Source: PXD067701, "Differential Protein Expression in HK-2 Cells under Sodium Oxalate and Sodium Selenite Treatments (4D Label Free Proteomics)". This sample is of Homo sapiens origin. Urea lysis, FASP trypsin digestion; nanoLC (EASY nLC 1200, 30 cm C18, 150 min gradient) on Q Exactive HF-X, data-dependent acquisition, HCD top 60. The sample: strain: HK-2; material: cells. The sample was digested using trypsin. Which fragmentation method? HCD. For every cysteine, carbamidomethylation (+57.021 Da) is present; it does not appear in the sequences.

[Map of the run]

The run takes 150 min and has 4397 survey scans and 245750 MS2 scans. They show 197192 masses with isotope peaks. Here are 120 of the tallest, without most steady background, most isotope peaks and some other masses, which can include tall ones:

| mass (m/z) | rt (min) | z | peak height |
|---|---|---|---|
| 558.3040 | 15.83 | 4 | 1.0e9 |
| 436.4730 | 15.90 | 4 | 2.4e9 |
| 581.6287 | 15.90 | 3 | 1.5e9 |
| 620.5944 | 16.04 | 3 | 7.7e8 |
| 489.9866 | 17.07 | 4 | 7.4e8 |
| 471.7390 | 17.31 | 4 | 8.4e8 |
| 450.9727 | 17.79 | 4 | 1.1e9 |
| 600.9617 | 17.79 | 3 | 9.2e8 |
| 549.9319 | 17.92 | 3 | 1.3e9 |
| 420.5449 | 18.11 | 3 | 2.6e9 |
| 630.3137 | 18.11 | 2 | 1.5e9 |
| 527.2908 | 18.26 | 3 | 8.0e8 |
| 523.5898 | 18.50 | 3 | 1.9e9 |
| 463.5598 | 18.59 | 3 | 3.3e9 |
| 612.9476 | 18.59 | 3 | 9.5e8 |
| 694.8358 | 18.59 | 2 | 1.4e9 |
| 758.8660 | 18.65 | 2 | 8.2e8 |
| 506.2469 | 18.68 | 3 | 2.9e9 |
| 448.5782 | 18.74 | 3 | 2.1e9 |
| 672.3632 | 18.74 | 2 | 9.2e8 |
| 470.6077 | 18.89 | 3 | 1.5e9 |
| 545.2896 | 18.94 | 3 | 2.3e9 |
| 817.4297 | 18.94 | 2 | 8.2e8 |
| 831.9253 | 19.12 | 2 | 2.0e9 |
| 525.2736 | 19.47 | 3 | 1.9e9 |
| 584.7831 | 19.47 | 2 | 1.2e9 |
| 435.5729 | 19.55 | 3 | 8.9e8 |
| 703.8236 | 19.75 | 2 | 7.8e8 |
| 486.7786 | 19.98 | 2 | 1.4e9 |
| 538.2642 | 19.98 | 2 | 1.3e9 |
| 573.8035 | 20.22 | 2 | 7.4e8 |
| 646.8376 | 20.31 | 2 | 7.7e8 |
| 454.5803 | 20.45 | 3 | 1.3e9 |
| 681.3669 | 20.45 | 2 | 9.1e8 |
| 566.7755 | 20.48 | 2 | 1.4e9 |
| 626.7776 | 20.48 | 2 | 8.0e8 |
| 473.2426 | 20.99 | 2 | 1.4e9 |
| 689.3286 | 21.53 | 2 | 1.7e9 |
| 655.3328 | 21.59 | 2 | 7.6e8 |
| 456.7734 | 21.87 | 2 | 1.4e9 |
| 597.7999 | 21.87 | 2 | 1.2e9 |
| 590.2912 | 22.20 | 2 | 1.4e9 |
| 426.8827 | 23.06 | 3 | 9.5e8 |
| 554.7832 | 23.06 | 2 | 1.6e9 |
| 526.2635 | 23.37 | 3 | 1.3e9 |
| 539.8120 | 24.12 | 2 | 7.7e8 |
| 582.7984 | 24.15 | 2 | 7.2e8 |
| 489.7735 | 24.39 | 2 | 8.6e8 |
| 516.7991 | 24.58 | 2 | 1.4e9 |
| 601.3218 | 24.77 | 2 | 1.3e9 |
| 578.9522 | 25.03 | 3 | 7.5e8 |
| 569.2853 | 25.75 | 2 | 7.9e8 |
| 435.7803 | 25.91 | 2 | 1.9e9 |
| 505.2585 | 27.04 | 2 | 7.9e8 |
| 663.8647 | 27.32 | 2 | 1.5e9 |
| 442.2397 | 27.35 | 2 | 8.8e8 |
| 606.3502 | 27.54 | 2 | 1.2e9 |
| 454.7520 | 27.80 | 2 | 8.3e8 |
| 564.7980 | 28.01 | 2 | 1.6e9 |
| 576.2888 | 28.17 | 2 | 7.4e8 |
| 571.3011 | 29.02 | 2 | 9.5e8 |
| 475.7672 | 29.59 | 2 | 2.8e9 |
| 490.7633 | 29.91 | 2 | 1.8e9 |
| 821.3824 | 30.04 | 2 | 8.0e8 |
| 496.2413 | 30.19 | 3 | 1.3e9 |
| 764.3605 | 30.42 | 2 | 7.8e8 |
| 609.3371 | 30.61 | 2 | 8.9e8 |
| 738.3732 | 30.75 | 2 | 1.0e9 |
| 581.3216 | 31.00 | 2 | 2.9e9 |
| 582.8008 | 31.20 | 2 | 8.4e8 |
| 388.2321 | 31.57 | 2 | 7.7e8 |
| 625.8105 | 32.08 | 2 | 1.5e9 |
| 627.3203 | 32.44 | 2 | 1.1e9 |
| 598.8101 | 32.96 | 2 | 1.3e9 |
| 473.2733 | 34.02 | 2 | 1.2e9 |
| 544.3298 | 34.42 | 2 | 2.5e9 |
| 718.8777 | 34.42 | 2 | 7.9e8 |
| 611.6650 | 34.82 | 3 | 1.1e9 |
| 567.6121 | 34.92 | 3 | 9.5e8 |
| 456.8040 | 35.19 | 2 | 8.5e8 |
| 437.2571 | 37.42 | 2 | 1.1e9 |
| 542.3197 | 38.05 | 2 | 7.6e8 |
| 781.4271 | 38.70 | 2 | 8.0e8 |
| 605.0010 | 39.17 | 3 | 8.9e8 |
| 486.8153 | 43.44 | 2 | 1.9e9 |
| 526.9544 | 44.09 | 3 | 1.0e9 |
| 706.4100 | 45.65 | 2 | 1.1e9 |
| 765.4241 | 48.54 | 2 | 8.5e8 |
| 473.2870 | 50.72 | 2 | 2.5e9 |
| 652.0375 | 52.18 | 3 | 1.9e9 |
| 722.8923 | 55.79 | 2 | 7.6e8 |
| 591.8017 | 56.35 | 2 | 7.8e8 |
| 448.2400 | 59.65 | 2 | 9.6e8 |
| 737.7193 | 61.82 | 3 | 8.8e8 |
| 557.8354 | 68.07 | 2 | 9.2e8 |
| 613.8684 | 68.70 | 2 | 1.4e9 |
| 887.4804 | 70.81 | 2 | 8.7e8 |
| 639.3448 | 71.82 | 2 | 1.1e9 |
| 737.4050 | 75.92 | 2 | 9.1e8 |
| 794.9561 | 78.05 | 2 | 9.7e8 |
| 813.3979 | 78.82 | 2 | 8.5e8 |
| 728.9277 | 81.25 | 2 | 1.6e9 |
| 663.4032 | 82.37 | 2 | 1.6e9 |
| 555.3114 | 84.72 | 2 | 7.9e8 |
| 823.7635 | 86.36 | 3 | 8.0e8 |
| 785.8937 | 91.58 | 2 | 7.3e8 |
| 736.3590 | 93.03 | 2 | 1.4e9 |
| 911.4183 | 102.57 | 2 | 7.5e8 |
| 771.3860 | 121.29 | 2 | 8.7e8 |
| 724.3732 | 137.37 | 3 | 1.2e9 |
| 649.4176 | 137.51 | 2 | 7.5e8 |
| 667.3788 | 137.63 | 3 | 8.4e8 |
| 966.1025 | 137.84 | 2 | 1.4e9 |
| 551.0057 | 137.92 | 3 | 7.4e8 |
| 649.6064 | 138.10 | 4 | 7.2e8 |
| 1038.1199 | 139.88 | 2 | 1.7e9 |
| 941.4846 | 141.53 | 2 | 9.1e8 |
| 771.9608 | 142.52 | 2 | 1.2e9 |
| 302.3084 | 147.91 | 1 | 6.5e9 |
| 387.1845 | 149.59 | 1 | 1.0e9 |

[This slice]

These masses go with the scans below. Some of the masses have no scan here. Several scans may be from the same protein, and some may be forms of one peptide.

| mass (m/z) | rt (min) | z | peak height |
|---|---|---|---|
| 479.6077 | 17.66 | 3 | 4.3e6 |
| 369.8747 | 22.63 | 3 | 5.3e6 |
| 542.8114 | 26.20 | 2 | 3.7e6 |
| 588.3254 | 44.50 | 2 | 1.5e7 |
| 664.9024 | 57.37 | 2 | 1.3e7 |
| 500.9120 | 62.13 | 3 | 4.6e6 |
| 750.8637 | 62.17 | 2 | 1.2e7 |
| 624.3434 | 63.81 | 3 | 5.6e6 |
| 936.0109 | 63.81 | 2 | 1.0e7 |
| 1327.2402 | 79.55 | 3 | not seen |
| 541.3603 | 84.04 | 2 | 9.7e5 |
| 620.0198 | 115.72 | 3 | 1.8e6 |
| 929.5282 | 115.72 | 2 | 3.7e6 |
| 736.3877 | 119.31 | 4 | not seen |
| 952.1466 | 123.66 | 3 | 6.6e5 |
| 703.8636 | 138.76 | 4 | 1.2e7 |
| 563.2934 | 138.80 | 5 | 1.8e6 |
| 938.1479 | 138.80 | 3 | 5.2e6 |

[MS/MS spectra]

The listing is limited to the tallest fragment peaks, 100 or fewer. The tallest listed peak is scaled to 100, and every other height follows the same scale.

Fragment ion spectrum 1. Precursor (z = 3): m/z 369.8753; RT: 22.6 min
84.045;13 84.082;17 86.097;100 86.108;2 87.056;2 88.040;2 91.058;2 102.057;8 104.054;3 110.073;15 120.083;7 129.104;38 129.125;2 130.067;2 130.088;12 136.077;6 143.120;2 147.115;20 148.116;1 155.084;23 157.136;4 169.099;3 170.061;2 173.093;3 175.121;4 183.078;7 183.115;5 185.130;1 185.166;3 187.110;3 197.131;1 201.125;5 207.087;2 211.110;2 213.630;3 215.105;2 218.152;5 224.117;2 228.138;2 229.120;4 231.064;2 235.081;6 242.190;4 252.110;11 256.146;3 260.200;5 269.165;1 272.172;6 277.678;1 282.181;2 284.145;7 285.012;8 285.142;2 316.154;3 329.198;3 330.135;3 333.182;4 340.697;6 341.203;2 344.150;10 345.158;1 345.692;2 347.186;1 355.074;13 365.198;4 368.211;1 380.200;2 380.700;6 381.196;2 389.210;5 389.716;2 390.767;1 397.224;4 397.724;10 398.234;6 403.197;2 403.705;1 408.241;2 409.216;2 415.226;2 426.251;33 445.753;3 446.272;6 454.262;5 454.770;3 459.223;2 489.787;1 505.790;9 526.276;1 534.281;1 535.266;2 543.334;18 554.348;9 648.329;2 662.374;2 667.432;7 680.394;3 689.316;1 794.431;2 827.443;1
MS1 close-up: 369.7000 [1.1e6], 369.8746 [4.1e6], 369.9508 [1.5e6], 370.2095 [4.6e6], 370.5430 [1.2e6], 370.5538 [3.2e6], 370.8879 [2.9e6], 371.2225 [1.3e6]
Call: EALNHPWLK
Conf.: high
Source protein: Peripheral plasma membrane protein CASK (CASK, O14936)
Peak labels: immonium L/I (86.097), y_1-H2O (129.104), y_1 (147.115), y_4 (543.334), immonium K-NH3 (84.082), immonium H (110.073), immonium E-H2O (84.045), y_1-NH3 (130.088), y_6++ (397.724), a_1 (102.057), b_2-H2O (183.078), y_4++ (272.172), y_3 (446.272), y_5++ (340.697), y_7++ (454.262), y_6-NH3++ (389.210), y_2 (260.200), y_2-H2O (242.190), int. PWL (397.224), int. LNH (365.198), a_2 (173.093), y_7-NH3++ (445.753), y_5 (680.394), immonium N (87.056), y_6 (794.431), y_1 13C (148.116), y_8++ (489.787)

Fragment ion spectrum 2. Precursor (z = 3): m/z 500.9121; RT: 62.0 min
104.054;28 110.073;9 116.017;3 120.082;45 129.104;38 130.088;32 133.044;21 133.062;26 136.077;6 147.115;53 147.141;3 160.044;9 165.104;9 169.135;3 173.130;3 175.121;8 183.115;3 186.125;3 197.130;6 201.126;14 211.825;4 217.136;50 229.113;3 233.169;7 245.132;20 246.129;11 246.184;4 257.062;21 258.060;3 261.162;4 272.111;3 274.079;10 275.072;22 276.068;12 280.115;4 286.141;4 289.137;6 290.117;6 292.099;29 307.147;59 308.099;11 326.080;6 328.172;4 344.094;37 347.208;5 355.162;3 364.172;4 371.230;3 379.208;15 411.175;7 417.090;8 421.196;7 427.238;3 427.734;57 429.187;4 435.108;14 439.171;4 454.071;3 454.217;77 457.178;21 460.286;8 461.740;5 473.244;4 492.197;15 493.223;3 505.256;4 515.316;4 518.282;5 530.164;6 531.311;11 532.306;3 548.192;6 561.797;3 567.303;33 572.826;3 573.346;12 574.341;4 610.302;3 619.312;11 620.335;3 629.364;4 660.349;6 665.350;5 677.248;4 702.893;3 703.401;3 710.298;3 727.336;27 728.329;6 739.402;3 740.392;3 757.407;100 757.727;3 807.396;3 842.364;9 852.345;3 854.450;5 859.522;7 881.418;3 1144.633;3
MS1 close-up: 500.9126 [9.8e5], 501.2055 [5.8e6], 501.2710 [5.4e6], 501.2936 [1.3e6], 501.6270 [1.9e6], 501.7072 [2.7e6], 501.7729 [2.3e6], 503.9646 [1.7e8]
Call: DIKDEIAHISDMN
Conf.: fairly high
Source protein: Inhibitor of nuclear factor kappa-B kinase-interacting protein (IKBIP, Q70UQ0)
Peak labels: immonium M (104.054), y_1 (133.062), a_2 (201.126), b_11++ (619.312), immonium H (110.073), b_8++ (461.740), b_9++ (518.282), b_10++ (561.797), b_11-H2O++ (610.302)

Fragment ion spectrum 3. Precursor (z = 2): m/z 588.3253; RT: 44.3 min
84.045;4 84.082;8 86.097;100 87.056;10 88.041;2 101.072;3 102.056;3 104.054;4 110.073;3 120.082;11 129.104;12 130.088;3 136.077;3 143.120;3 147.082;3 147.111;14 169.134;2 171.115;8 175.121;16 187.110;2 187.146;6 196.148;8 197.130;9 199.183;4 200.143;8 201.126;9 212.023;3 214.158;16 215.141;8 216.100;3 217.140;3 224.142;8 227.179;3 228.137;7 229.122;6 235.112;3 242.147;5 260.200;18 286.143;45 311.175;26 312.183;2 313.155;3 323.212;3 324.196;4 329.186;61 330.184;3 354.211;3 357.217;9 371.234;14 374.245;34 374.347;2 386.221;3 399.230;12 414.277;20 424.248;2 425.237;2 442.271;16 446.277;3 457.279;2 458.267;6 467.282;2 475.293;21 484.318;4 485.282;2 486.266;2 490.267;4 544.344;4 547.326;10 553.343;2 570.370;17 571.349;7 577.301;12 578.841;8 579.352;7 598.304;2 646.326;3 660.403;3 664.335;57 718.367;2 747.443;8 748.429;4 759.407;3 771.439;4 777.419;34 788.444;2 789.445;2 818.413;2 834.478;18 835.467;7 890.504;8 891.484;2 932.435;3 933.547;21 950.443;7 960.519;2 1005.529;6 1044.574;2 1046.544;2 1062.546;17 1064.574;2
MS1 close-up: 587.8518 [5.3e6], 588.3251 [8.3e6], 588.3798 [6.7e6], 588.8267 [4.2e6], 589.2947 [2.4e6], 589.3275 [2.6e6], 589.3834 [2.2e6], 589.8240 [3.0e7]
Call: IGDLLSSSIDR
Conf.: high
Source protein: Inhibitor of nuclear factor kappa-B kinase-interacting protein (IKBIP, Q70UQ0)
Peak labels: immonium L/I (86.097), y_6 (664.335), b_3 (286.143), y_7 (777.419), y_10 (1062.546), y_1 (175.121), a_4 (371.234), y_5 (577.301), b_4 (399.230), b_2 (171.115), y_8 (890.504), y_9 (1005.529), y_4 (490.267), a_2 (143.120), y_6-H2O (646.326), y_7-H2O (759.407), immonium D (88.041)

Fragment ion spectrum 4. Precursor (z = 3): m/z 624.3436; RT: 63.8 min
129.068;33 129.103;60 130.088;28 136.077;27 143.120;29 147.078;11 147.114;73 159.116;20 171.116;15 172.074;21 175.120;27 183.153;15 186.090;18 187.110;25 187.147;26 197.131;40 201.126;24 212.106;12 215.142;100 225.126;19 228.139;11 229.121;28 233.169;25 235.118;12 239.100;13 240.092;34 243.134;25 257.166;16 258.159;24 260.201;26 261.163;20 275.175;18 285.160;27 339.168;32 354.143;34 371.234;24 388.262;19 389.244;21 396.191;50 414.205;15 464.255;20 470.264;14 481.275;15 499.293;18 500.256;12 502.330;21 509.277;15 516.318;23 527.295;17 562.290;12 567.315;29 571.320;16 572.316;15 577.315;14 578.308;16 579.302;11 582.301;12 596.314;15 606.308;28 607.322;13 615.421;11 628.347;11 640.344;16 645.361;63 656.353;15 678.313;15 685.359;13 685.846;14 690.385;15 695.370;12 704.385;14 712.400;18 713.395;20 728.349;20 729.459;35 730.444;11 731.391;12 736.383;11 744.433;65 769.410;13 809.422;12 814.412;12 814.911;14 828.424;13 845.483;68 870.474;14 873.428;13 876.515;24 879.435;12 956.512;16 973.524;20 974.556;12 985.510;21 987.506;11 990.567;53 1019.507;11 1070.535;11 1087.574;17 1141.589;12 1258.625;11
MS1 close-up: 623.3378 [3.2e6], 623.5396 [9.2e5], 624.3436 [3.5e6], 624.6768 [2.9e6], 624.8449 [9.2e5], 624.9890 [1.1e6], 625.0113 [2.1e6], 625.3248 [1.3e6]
Call: EINGISVANQTVEQLQK
Conf.: high
Source protein: Peripheral plasma membrane protein CASK (CASK, O14936)
Peak labels: a_2 (215.142), y_1 (147.114), y_7 (845.483), y_6 (744.433), y_5 (645.361), y_1-H2O (129.103), b_4-H2O (396.191), b_3-H2O (339.168), y_1-NH3 (130.088), int. ING (285.160), b_2 (243.134), y_3-NH3 (371.234), y_4 (516.318), y_8 (973.524), b_7 (713.395), y_3 (388.262), b_2-H2O (225.126), y_4-NH3 (499.293), y_2 (275.175), b_5 (527.295), y_9 (1087.574), y_8-NH3 (956.512), y_2-H2O (257.166), b_4 (414.205), b_5-H2O (509.277), b_6-H2O (596.314), int. VEQL (470.264), b_7-H2O (695.370), y_10-NH3 (1141.589), y_5-NH3 (628.347), y_9-NH3 (1070.535)

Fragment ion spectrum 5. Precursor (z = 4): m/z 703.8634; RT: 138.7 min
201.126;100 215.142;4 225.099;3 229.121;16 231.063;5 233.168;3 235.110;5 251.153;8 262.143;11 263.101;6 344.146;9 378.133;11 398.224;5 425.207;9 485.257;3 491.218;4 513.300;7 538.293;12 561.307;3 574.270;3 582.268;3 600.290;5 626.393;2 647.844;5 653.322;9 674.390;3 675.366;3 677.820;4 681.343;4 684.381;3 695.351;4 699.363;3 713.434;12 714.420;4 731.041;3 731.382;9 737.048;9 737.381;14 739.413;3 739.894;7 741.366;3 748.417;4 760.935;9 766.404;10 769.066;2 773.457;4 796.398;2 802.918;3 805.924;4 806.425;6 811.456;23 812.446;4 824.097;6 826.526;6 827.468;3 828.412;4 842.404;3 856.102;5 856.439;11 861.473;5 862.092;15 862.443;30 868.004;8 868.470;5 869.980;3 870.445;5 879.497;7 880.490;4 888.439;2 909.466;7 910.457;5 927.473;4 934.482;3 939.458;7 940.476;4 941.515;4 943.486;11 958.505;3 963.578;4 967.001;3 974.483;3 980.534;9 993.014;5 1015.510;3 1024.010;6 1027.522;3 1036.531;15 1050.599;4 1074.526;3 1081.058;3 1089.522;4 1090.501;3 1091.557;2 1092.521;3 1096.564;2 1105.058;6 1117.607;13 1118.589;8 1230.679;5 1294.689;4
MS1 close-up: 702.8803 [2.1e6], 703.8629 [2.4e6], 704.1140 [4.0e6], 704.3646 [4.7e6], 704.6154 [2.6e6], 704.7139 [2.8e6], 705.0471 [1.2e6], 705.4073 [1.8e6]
Call: DLDFLHSVFQDQHLHTLLDLYDK
Conf.: high
Source protein: Peripheral plasma membrane protein CASK (CASK, O14936)
Peak labels: a_2 (201.126), y_7-NH3 (862.443), b_2 (229.121), y_21+++ (862.092), y_17++ (1036.531), y_18+++ 13C (737.381), y_9 (1117.607), y_4 (538.293), y_15++ (943.486), y_2 (262.143), y_6 (766.404), y_5 (653.322), y_18+++ (737.048), b_3 (344.146), y_8 (980.534), y_3 (425.207), int. LH (251.153), b_8-H2O (909.466), y_7 (879.497), y_12-NH3++ (739.894), b_17++ (1024.010), y_18++ (1105.058), y_13++ 13C (806.425), y_7-H2O (861.473), y_16++ (993.014), y_10 (1230.679), int. FLH (398.224), y_13++ (805.924), b_8 (927.473), int. TL (215.142), b_4 (491.218), b_7 (828.412), y_12++ (748.417), int. HS (225.099), y_12-H2O++ (739.413), int. FLHS (485.257), p-H2O++++ (699.363), b_9 (1074.526), b_6 (741.366), y_17-H2O++ (1027.522), y_11++ (684.381), y_15-H2O++ (934.482), b_17-NH3++ (1015.510), y_11-H2O++ (675.366), y_18-NH3++ (1096.564)

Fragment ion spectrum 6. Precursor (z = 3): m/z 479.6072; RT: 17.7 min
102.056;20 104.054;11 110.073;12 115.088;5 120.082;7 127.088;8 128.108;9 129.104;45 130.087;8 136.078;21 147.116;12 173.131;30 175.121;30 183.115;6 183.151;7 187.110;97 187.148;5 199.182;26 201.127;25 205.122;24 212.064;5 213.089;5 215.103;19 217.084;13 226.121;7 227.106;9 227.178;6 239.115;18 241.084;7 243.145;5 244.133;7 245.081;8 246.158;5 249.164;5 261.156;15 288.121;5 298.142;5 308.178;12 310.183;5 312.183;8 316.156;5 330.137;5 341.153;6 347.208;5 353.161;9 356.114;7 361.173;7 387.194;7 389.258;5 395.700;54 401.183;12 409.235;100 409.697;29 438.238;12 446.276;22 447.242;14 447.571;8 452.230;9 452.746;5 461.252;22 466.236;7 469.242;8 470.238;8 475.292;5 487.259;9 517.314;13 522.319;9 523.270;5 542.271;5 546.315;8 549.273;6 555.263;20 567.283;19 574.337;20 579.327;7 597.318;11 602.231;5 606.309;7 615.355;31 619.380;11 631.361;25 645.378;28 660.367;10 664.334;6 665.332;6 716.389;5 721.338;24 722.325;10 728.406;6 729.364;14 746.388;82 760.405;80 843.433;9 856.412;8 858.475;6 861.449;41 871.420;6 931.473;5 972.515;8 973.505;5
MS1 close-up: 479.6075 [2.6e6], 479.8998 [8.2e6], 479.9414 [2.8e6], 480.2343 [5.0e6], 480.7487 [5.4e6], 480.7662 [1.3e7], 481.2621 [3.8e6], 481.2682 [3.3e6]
Call: LITHNPTNATLNK
Conf.: fairly high
Source protein: Protein tyrosine phosphatase type IVA 2 (PTP4A2, Q12974) (or a close relative)
Peak labels: b_7-NH3 (760.405), y_1-H2O (129.104), a_2 (199.182), y_2 (261.156), immonium H (110.073), y_6 (660.367), y_5 (546.315), y_9 (972.515), y_1-NH3 (130.087), y_2-NH3 (244.133), b_5 (579.327), y_8 (858.475), b_2 (227.178), y_4 (475.292), y_2-H2O (243.145), b_10-H2O++ (523.270)

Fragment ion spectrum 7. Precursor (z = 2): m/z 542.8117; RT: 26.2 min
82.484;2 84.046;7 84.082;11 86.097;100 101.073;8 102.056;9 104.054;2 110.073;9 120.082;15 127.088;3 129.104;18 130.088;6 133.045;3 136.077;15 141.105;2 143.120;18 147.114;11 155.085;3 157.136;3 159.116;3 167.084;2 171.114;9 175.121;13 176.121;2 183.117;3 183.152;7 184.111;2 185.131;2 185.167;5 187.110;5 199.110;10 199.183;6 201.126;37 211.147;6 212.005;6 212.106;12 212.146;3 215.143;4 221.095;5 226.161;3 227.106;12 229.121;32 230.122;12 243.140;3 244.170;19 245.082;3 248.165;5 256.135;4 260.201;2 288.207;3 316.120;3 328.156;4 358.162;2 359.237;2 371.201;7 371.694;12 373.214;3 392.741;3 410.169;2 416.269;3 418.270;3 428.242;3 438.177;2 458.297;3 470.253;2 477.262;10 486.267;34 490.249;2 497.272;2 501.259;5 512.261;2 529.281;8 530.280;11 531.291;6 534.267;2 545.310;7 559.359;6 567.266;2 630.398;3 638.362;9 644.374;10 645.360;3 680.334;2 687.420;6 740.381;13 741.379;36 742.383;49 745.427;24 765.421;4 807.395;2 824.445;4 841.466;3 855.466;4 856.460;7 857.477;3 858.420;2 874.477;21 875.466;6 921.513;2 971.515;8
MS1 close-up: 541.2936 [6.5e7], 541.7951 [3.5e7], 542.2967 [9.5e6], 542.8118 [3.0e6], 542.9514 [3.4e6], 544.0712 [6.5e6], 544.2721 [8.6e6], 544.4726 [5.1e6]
Call: LPETVEQLR
Conf.: high
Source protein: Peripheral plasma membrane protein CASK (CASK, O14936)
Peak labels: immonium L/I (86.097), y_8++ (486.267), y_6 (745.427), y_7 (874.477), y_1 (175.121), y_5 (644.374), y_8-H2O++ (477.262), immonium E (102.056), y_8 (971.515), immonium Q (101.073), y_7-H2O (856.460), immonium E-H2O (84.046), a_2 (183.152), y_4 (545.310), b_2 (211.147), int. PET (328.156), y_6++ (373.214), y_3 (416.269), y_2 (288.207)

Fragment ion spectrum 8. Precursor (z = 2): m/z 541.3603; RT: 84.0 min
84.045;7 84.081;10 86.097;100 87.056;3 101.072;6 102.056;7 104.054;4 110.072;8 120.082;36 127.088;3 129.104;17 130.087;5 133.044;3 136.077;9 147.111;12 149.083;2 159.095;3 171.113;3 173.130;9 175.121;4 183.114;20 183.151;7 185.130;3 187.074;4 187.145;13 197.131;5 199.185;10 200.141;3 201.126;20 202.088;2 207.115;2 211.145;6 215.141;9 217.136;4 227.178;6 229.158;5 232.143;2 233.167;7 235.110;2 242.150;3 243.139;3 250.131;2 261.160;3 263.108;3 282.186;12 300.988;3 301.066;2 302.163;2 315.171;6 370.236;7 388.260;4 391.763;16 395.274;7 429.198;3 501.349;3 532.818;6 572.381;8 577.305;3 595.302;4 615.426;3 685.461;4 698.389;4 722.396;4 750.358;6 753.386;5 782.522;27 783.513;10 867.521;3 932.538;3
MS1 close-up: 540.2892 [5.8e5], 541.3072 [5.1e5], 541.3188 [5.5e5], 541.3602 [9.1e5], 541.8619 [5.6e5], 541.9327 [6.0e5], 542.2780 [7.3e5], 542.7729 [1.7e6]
Call: VTVPLALLQK
Conf.: high
Source protein: Lysine-specific histone demethylase 2 (KDM1B, Q8NB78)
Peak labels: immonium L/I (86.097), y_7 (782.522), b_2 (201.126), b_2-H2O (183.114), y_1-H2O (129.104), y_7++ (391.763), b_3-H2O (282.186), y_1 (147.111), immonium K-NH3 (84.081), a_2 (173.130), y_5 (572.381), int. PL-CO (183.151), immonium Q-NH3 (84.045), immonium Q (101.072), int. LL (227.178), int. PL (211.145), y_1-NH3 (130.087), int. VP (197.131), y_3 (388.260), y_6 (685.461), y_4 (501.349), int. LQ (242.150), int. LA (185.130)

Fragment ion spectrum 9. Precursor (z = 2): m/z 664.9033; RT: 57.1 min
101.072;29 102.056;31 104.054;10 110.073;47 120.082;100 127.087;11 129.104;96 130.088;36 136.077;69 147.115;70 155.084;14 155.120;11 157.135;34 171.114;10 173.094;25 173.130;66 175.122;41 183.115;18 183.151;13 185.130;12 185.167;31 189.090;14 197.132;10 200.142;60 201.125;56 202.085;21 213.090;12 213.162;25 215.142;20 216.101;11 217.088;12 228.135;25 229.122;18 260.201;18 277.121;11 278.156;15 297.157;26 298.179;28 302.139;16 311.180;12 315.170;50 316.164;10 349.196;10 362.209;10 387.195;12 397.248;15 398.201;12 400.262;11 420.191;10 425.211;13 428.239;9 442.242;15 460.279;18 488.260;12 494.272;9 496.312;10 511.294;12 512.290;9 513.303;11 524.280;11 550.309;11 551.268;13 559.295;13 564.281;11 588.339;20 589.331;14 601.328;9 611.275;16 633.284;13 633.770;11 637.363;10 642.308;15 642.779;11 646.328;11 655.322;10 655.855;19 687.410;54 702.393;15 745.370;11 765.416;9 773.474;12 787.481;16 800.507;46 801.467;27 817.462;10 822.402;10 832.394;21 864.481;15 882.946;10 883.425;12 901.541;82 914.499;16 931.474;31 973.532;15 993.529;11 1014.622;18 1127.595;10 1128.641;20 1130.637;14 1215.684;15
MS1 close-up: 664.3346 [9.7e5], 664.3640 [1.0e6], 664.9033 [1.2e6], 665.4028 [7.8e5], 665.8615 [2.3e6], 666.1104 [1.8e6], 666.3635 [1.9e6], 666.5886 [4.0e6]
Call: ISNLTIVQAEIK
Conf.: high
Source protein: Inhibitor of nuclear factor kappa-B kinase-interacting protein (IKBIP, Q70UQ0)
Peak labels: y_1-H2O (129.104), y_8 (901.541), y_1 (147.115), a_2 (173.130), b_2 (201.125), y_6 (687.410), b_3 (315.170), y_7 (800.507), y_1-NH3 (130.088), immonium E (102.056), immonium Q (101.072), b_3-H2O (297.157), y_5 (588.339), b_2-H2O (183.115), y_9 (1014.622), y_2 (260.201), y_4 (460.279), y_11 (1215.684), b_5-H2O (511.294)

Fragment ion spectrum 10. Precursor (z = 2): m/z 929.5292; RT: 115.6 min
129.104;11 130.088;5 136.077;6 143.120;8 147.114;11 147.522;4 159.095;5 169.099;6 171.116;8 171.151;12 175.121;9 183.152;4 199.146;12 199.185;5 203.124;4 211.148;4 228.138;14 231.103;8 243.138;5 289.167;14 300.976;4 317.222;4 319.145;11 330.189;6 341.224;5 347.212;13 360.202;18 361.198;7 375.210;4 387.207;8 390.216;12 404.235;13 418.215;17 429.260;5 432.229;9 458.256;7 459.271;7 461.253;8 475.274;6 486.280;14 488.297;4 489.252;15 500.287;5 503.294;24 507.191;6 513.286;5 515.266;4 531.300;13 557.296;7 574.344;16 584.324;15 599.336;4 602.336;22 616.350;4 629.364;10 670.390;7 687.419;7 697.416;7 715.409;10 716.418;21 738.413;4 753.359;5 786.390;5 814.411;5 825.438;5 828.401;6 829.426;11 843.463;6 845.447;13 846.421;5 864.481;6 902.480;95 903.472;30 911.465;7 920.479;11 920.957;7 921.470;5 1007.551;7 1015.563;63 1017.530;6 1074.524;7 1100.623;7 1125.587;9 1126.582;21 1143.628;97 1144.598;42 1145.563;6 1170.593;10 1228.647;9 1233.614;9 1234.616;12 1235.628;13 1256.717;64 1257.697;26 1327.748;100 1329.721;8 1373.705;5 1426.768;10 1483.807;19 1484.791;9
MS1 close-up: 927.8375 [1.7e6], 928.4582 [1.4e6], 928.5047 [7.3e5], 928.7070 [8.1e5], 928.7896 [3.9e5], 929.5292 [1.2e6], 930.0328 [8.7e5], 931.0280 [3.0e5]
Call: LGGFGVAIQLGESGLVAGGR
Conf.: high
Source protein: Peripheral plasma membrane protein CASK (CASK, O14936)
Peak labels: y_14 (1327.748), y_12 (1143.628), y_10 (902.480), y_13 (1256.717), y_11 (1015.563), b_7 (602.336), y_8 (716.418), y_12-NH3 (1126.582), y_16 (1483.807), y_4 (360.202), a_7 (574.344), b_7-H2O (584.324), y_3 (289.167), b_3 (228.138), a_5 (404.235), y_9 (845.447), a_4 (347.212), b_6 (531.300), int. GGFG (319.145), y_7 (629.364), b_8 (715.409), b_5 (432.229), b_12-NH3 (1125.587), y_1 (175.121), a_2 (143.120), b_2 (171.116), b_8-H2O (697.416), y_5 (459.271), b_9 (843.463), y_19-NH3++ (864.481), int. GVAI (341.224), b_6-H2O (513.286), b_4 (375.210)

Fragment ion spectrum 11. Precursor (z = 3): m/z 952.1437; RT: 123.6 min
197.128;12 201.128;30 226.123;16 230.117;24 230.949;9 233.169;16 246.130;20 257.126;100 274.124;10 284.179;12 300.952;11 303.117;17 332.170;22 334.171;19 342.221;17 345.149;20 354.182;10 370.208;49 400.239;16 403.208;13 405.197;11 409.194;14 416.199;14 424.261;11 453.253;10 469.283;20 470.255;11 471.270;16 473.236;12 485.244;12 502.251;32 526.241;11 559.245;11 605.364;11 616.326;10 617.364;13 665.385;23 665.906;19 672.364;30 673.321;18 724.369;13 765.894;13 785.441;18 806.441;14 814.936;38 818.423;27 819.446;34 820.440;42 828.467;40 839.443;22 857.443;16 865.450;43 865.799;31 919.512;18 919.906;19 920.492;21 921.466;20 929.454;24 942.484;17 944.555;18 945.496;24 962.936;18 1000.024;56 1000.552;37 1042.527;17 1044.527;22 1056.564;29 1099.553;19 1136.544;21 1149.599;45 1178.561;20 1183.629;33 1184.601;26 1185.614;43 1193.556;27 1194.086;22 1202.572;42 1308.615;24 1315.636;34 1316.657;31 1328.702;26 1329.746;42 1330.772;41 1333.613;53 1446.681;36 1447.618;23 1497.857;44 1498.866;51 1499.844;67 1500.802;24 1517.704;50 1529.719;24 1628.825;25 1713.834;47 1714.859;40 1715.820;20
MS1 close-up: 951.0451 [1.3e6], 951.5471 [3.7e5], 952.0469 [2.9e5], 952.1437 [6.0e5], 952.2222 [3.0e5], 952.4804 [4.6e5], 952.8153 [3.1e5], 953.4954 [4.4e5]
Call: GAQIVNGCINNPVALMCEQLGISMHK
Conf.: fairly high
Source protein: Lysine-specific histone demethylase 2 (KDM1B, Q8NB78)
Peak labels: b_3 (257.126), y_11 (1333.613), y_13 (1517.704), b_4 (370.208), y_15 (1713.834), y_10 (1202.572), y_12 (1446.681), y_4 (502.251), y_21++ (1193.556), y_20++ (1136.544), b_5 (469.283), y_7 (785.441), y_9 (1042.527), y_15++ (857.443)

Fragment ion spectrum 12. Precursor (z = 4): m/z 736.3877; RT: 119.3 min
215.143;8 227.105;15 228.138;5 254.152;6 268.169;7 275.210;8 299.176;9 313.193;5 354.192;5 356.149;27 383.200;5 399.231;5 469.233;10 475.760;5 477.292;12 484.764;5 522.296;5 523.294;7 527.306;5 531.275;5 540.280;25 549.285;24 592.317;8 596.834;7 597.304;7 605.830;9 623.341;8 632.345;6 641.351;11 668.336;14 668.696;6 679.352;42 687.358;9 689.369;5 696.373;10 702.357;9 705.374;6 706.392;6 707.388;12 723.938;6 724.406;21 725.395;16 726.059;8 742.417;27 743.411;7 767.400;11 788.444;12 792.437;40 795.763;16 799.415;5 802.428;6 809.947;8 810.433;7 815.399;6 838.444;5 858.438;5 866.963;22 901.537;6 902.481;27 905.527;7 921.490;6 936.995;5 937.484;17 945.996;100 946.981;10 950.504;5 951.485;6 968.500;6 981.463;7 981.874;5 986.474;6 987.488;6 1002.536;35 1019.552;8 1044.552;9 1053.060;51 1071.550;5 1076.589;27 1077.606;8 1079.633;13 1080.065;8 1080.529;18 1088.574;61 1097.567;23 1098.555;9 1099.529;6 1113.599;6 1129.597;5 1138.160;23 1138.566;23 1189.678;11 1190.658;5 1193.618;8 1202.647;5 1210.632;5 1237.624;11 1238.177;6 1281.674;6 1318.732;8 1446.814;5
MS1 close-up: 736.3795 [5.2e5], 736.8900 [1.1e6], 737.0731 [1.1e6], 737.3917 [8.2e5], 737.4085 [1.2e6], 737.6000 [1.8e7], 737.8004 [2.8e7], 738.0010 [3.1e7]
Call: no peptide assigned

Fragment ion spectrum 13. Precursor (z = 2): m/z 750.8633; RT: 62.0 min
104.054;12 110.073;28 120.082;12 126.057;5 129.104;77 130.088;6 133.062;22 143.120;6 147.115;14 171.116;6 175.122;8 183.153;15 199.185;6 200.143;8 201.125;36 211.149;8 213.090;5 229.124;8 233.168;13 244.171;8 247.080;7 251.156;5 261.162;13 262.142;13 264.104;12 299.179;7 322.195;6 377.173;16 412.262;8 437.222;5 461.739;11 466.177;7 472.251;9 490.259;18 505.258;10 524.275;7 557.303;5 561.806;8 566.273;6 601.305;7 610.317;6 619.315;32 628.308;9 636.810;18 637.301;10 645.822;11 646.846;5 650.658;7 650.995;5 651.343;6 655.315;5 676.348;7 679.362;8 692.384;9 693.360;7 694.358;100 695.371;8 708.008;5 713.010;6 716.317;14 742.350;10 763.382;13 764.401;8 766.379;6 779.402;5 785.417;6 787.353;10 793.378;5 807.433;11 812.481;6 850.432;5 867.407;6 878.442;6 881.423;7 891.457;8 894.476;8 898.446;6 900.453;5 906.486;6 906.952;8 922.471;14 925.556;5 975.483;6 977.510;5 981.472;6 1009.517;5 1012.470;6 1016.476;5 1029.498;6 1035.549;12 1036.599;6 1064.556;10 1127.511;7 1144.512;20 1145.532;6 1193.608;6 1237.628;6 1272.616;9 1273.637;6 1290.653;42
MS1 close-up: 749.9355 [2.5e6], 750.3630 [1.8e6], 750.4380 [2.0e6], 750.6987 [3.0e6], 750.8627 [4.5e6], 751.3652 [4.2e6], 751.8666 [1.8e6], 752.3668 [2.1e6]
The same neutral mass as scan 2, in a different charge state and at about the same time. The peaks in common include that scan's b_8++, b_10++, b_11++ and y_1.
Call: DIKDEIAHISDMN
Conf.: high
Source protein: Inhibitor of nuclear factor kappa-B kinase-interacting protein (IKBIP, Q70UQ0)
Peak labels: a_2 (201.125), b_11++ (619.315), immonium H (110.073), y_1 (133.062), y_10 (1144.512), y_11++ (636.810), b_8 (922.471), y_6 (716.317), immonium M (104.054), b_9 (1035.549), y_2 (264.104), b_8++ (461.739), y_7 (787.353), p-NH3++ (742.350), y_11 (1272.616), b_4 (472.251), a_8 (894.476), b_2 (229.124), b_10++ (561.806), y_2-NH3 (247.080), y_12++ (693.360), b_7 (785.417), b_11 (1237.628), y_9-NH3 (1012.470), b_11-H2O++ (610.317), y_9 (1029.498), y_8 (900.453)

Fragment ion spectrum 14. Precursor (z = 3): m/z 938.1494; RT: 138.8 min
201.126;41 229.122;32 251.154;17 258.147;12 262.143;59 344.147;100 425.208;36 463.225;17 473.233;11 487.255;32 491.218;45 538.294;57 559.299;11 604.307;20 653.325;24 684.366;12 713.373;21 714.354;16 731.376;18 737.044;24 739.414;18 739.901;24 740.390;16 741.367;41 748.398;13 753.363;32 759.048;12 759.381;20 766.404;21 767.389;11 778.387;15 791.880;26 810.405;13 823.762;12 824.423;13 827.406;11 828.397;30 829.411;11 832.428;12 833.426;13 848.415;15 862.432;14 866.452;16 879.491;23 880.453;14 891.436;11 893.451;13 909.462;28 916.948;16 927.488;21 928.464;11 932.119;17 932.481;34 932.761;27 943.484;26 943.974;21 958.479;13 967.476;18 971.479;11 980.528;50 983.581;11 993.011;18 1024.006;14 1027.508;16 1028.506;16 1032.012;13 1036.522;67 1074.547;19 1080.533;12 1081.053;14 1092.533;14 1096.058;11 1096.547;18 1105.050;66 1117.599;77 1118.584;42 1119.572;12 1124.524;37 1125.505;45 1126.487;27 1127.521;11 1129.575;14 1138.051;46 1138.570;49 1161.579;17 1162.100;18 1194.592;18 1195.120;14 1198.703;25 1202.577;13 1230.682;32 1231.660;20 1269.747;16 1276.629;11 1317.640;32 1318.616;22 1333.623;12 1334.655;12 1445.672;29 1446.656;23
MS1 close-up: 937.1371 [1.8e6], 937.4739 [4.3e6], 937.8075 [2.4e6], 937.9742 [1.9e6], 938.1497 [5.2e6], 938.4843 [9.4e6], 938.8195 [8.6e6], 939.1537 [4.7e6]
The same neutral mass as scan 5, in a different charge state and at about the same time. Shared peaks include that scan's y_8, y_9, y_10, y_11++, y_15++, y_16++, y_17++ and y_18++.
Call: DLDFLHSVFQDQHLHTLLDLYDK
Conf.: high
Source protein: Peripheral plasma membrane protein CASK (CASK, O14936)
Peak labels: b_3 (344.147), y_9 (1117.599), y_17++ (1036.522), y_18++ (1105.050), y_2 (262.143), y_4 (538.294), y_8 (980.528), b_19++ (1138.051), b_4 (491.218), a_2 (201.126), b_6 (741.367), y_3 (425.208), p-NH3+++ (932.481), b_11 (1317.640), b_2 (229.122), y_10 (1230.682), b_7 (828.397), b_12 (1445.672), b_8-H2O (909.462), y_15++ (943.484), b_13++ (791.880), y_12-NH3++ (739.901), y_5 (653.325), y_7 (879.491), y_6 (766.404), b_5 (604.307), b_9 (1074.547), y_16++ (993.011), y_18-NH3++ (1096.547), b_16++ (967.476), b_20++ (1194.592), a_4 (463.225), p-H2O+++ (932.119), y_19++ (1161.579), int. LH (251.154), b_15++ (916.948), y_17-H2O++ (1027.508), b_14++ (848.415), b_17++ (1024.006), b_19-NH3++ (1129.575), b_10 (1202.577), y_12++ (748.398), b_16-H2O++ (958.479), y_20+++ (823.762), y_11++ (684.366), b_22++ (1333.623), b_18++ (1080.533), y_9++ (559.299), y_18-H2O++ (1096.058)

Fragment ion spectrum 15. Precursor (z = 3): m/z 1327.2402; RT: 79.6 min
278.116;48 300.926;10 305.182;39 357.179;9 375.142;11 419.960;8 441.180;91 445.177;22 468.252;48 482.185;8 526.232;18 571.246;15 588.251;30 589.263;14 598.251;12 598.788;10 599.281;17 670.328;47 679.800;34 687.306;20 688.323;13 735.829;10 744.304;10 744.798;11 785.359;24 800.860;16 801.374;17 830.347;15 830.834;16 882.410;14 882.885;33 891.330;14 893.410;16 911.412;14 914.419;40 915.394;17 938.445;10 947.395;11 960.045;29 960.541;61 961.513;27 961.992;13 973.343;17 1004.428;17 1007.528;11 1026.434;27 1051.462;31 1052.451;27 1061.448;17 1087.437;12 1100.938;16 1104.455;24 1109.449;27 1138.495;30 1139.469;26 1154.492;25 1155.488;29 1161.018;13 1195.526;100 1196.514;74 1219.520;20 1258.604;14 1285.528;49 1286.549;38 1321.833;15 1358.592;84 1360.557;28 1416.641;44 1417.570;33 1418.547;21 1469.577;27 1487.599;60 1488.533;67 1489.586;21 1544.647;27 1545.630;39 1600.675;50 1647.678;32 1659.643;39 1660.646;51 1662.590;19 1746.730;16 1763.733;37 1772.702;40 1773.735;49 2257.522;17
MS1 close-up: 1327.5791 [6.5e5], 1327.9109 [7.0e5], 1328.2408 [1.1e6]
Call: NYYFVSHDQMMQDISNNEYLEYGSHEDAMYGTK
Conf.: high
Source protein: Peripheral plasma membrane protein CASK (CASK, O14936)
Peak labels: y_11 (1195.526), b_3 (441.180), y_12 (1358.592), y_13 (1487.599), b_13 13C (1660.646), y_14 (1600.675), b_10 (1285.528), b_2 (278.116), y_4 (468.252), y_6 (670.328), y_3 (305.182), b_13 (1659.643), y_15 (1763.733), y_12++ (679.800), y_9 (1051.462), b_4 (588.251), y_10 (1138.495), b_9 13C (1155.488), b_12 (1544.647), b_8 (1026.434), y_18-NH3++ (1052.451), y_13-H2O (1469.577), b_9 (1154.492), y_7 (785.359), y_19++ (1104.455), b_5 (687.306), y_9++ (526.232), y_5 (599.281), b_7-H2O (893.410), y_15-NH3 (1746.730), y_14++ (800.860), b_13++ (830.347), b_7 (911.412), y_11-H2O++ (589.263), y_20++ (1161.018), y_11++ (598.251), y_13++ (744.304), int. QDI (357.179)

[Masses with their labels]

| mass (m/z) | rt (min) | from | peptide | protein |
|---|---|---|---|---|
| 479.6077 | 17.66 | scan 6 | LITHNPTNATLNK | PTP4A2 (or a close relative) |
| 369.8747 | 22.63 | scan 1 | EALNHPWLK | CASK |
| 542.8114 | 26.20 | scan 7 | LPETVEQLR | CASK |
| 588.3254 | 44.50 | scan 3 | IGDLLSSSIDR | IKBIP |
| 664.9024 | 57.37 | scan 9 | ISNLTIVQAEIK | IKBIP |
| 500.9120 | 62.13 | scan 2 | DIKDEIAHISDMN | IKBIP |
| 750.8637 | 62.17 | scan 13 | DIKDEIAHISDMN | IKBIP |
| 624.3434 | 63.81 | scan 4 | EINGISVANQTVEQLQK | CASK |
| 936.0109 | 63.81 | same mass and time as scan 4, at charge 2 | EINGISVANQTVEQLQK | CASK |
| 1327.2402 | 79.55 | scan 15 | NYYFVSHDQMMQDISNNEYLEYGSHEDAMYGTK | CASK |
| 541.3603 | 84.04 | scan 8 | VTVPLALLQK | KDM1B |
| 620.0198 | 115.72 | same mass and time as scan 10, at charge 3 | LGGFGVAIQLGESGLVAGGR | CASK |
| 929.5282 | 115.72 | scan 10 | LGGFGVAIQLGESGLVAGGR | CASK |
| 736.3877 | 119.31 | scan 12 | unknown | - |
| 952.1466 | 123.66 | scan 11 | GAQIVNGCINNPVALMCEQLGISMHK | KDM1B |
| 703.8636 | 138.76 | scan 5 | DLDFLHSVFQDQHLHTLLDLYDK | CASK |
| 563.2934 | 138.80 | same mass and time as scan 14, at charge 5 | DLDFLHSVFQDQHLHTLLDLYDK | CASK |
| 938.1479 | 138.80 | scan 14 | DLDFLHSVFQDQHLHTLLDLYDK | CASK |

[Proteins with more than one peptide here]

- Scans 1, 4, 5, 7, 10, 14 and 15: 6 peptides of Peripheral plasma membrane protein CASK (CASK, O14936). These scans cover residues 160-179, 269-277, 288-296, 367-389, 538-554 and 787-819 of its 926 residues.
- Scans 2, 3, 9 and 13: 3 peptides of Inhibitor of nuclear factor kappa-B kinase-interacting protein (IKBIP, Q70UQ0). These scans cover residues 214-224 and 326-350 of its 350 residues.
- Scans 8 and 11: 2 peptides of Lysine-specific histone demethylase 2 (KDM1B, Q8NB78). These scans cover residues 435-460 and 625-634 of its 822 residues.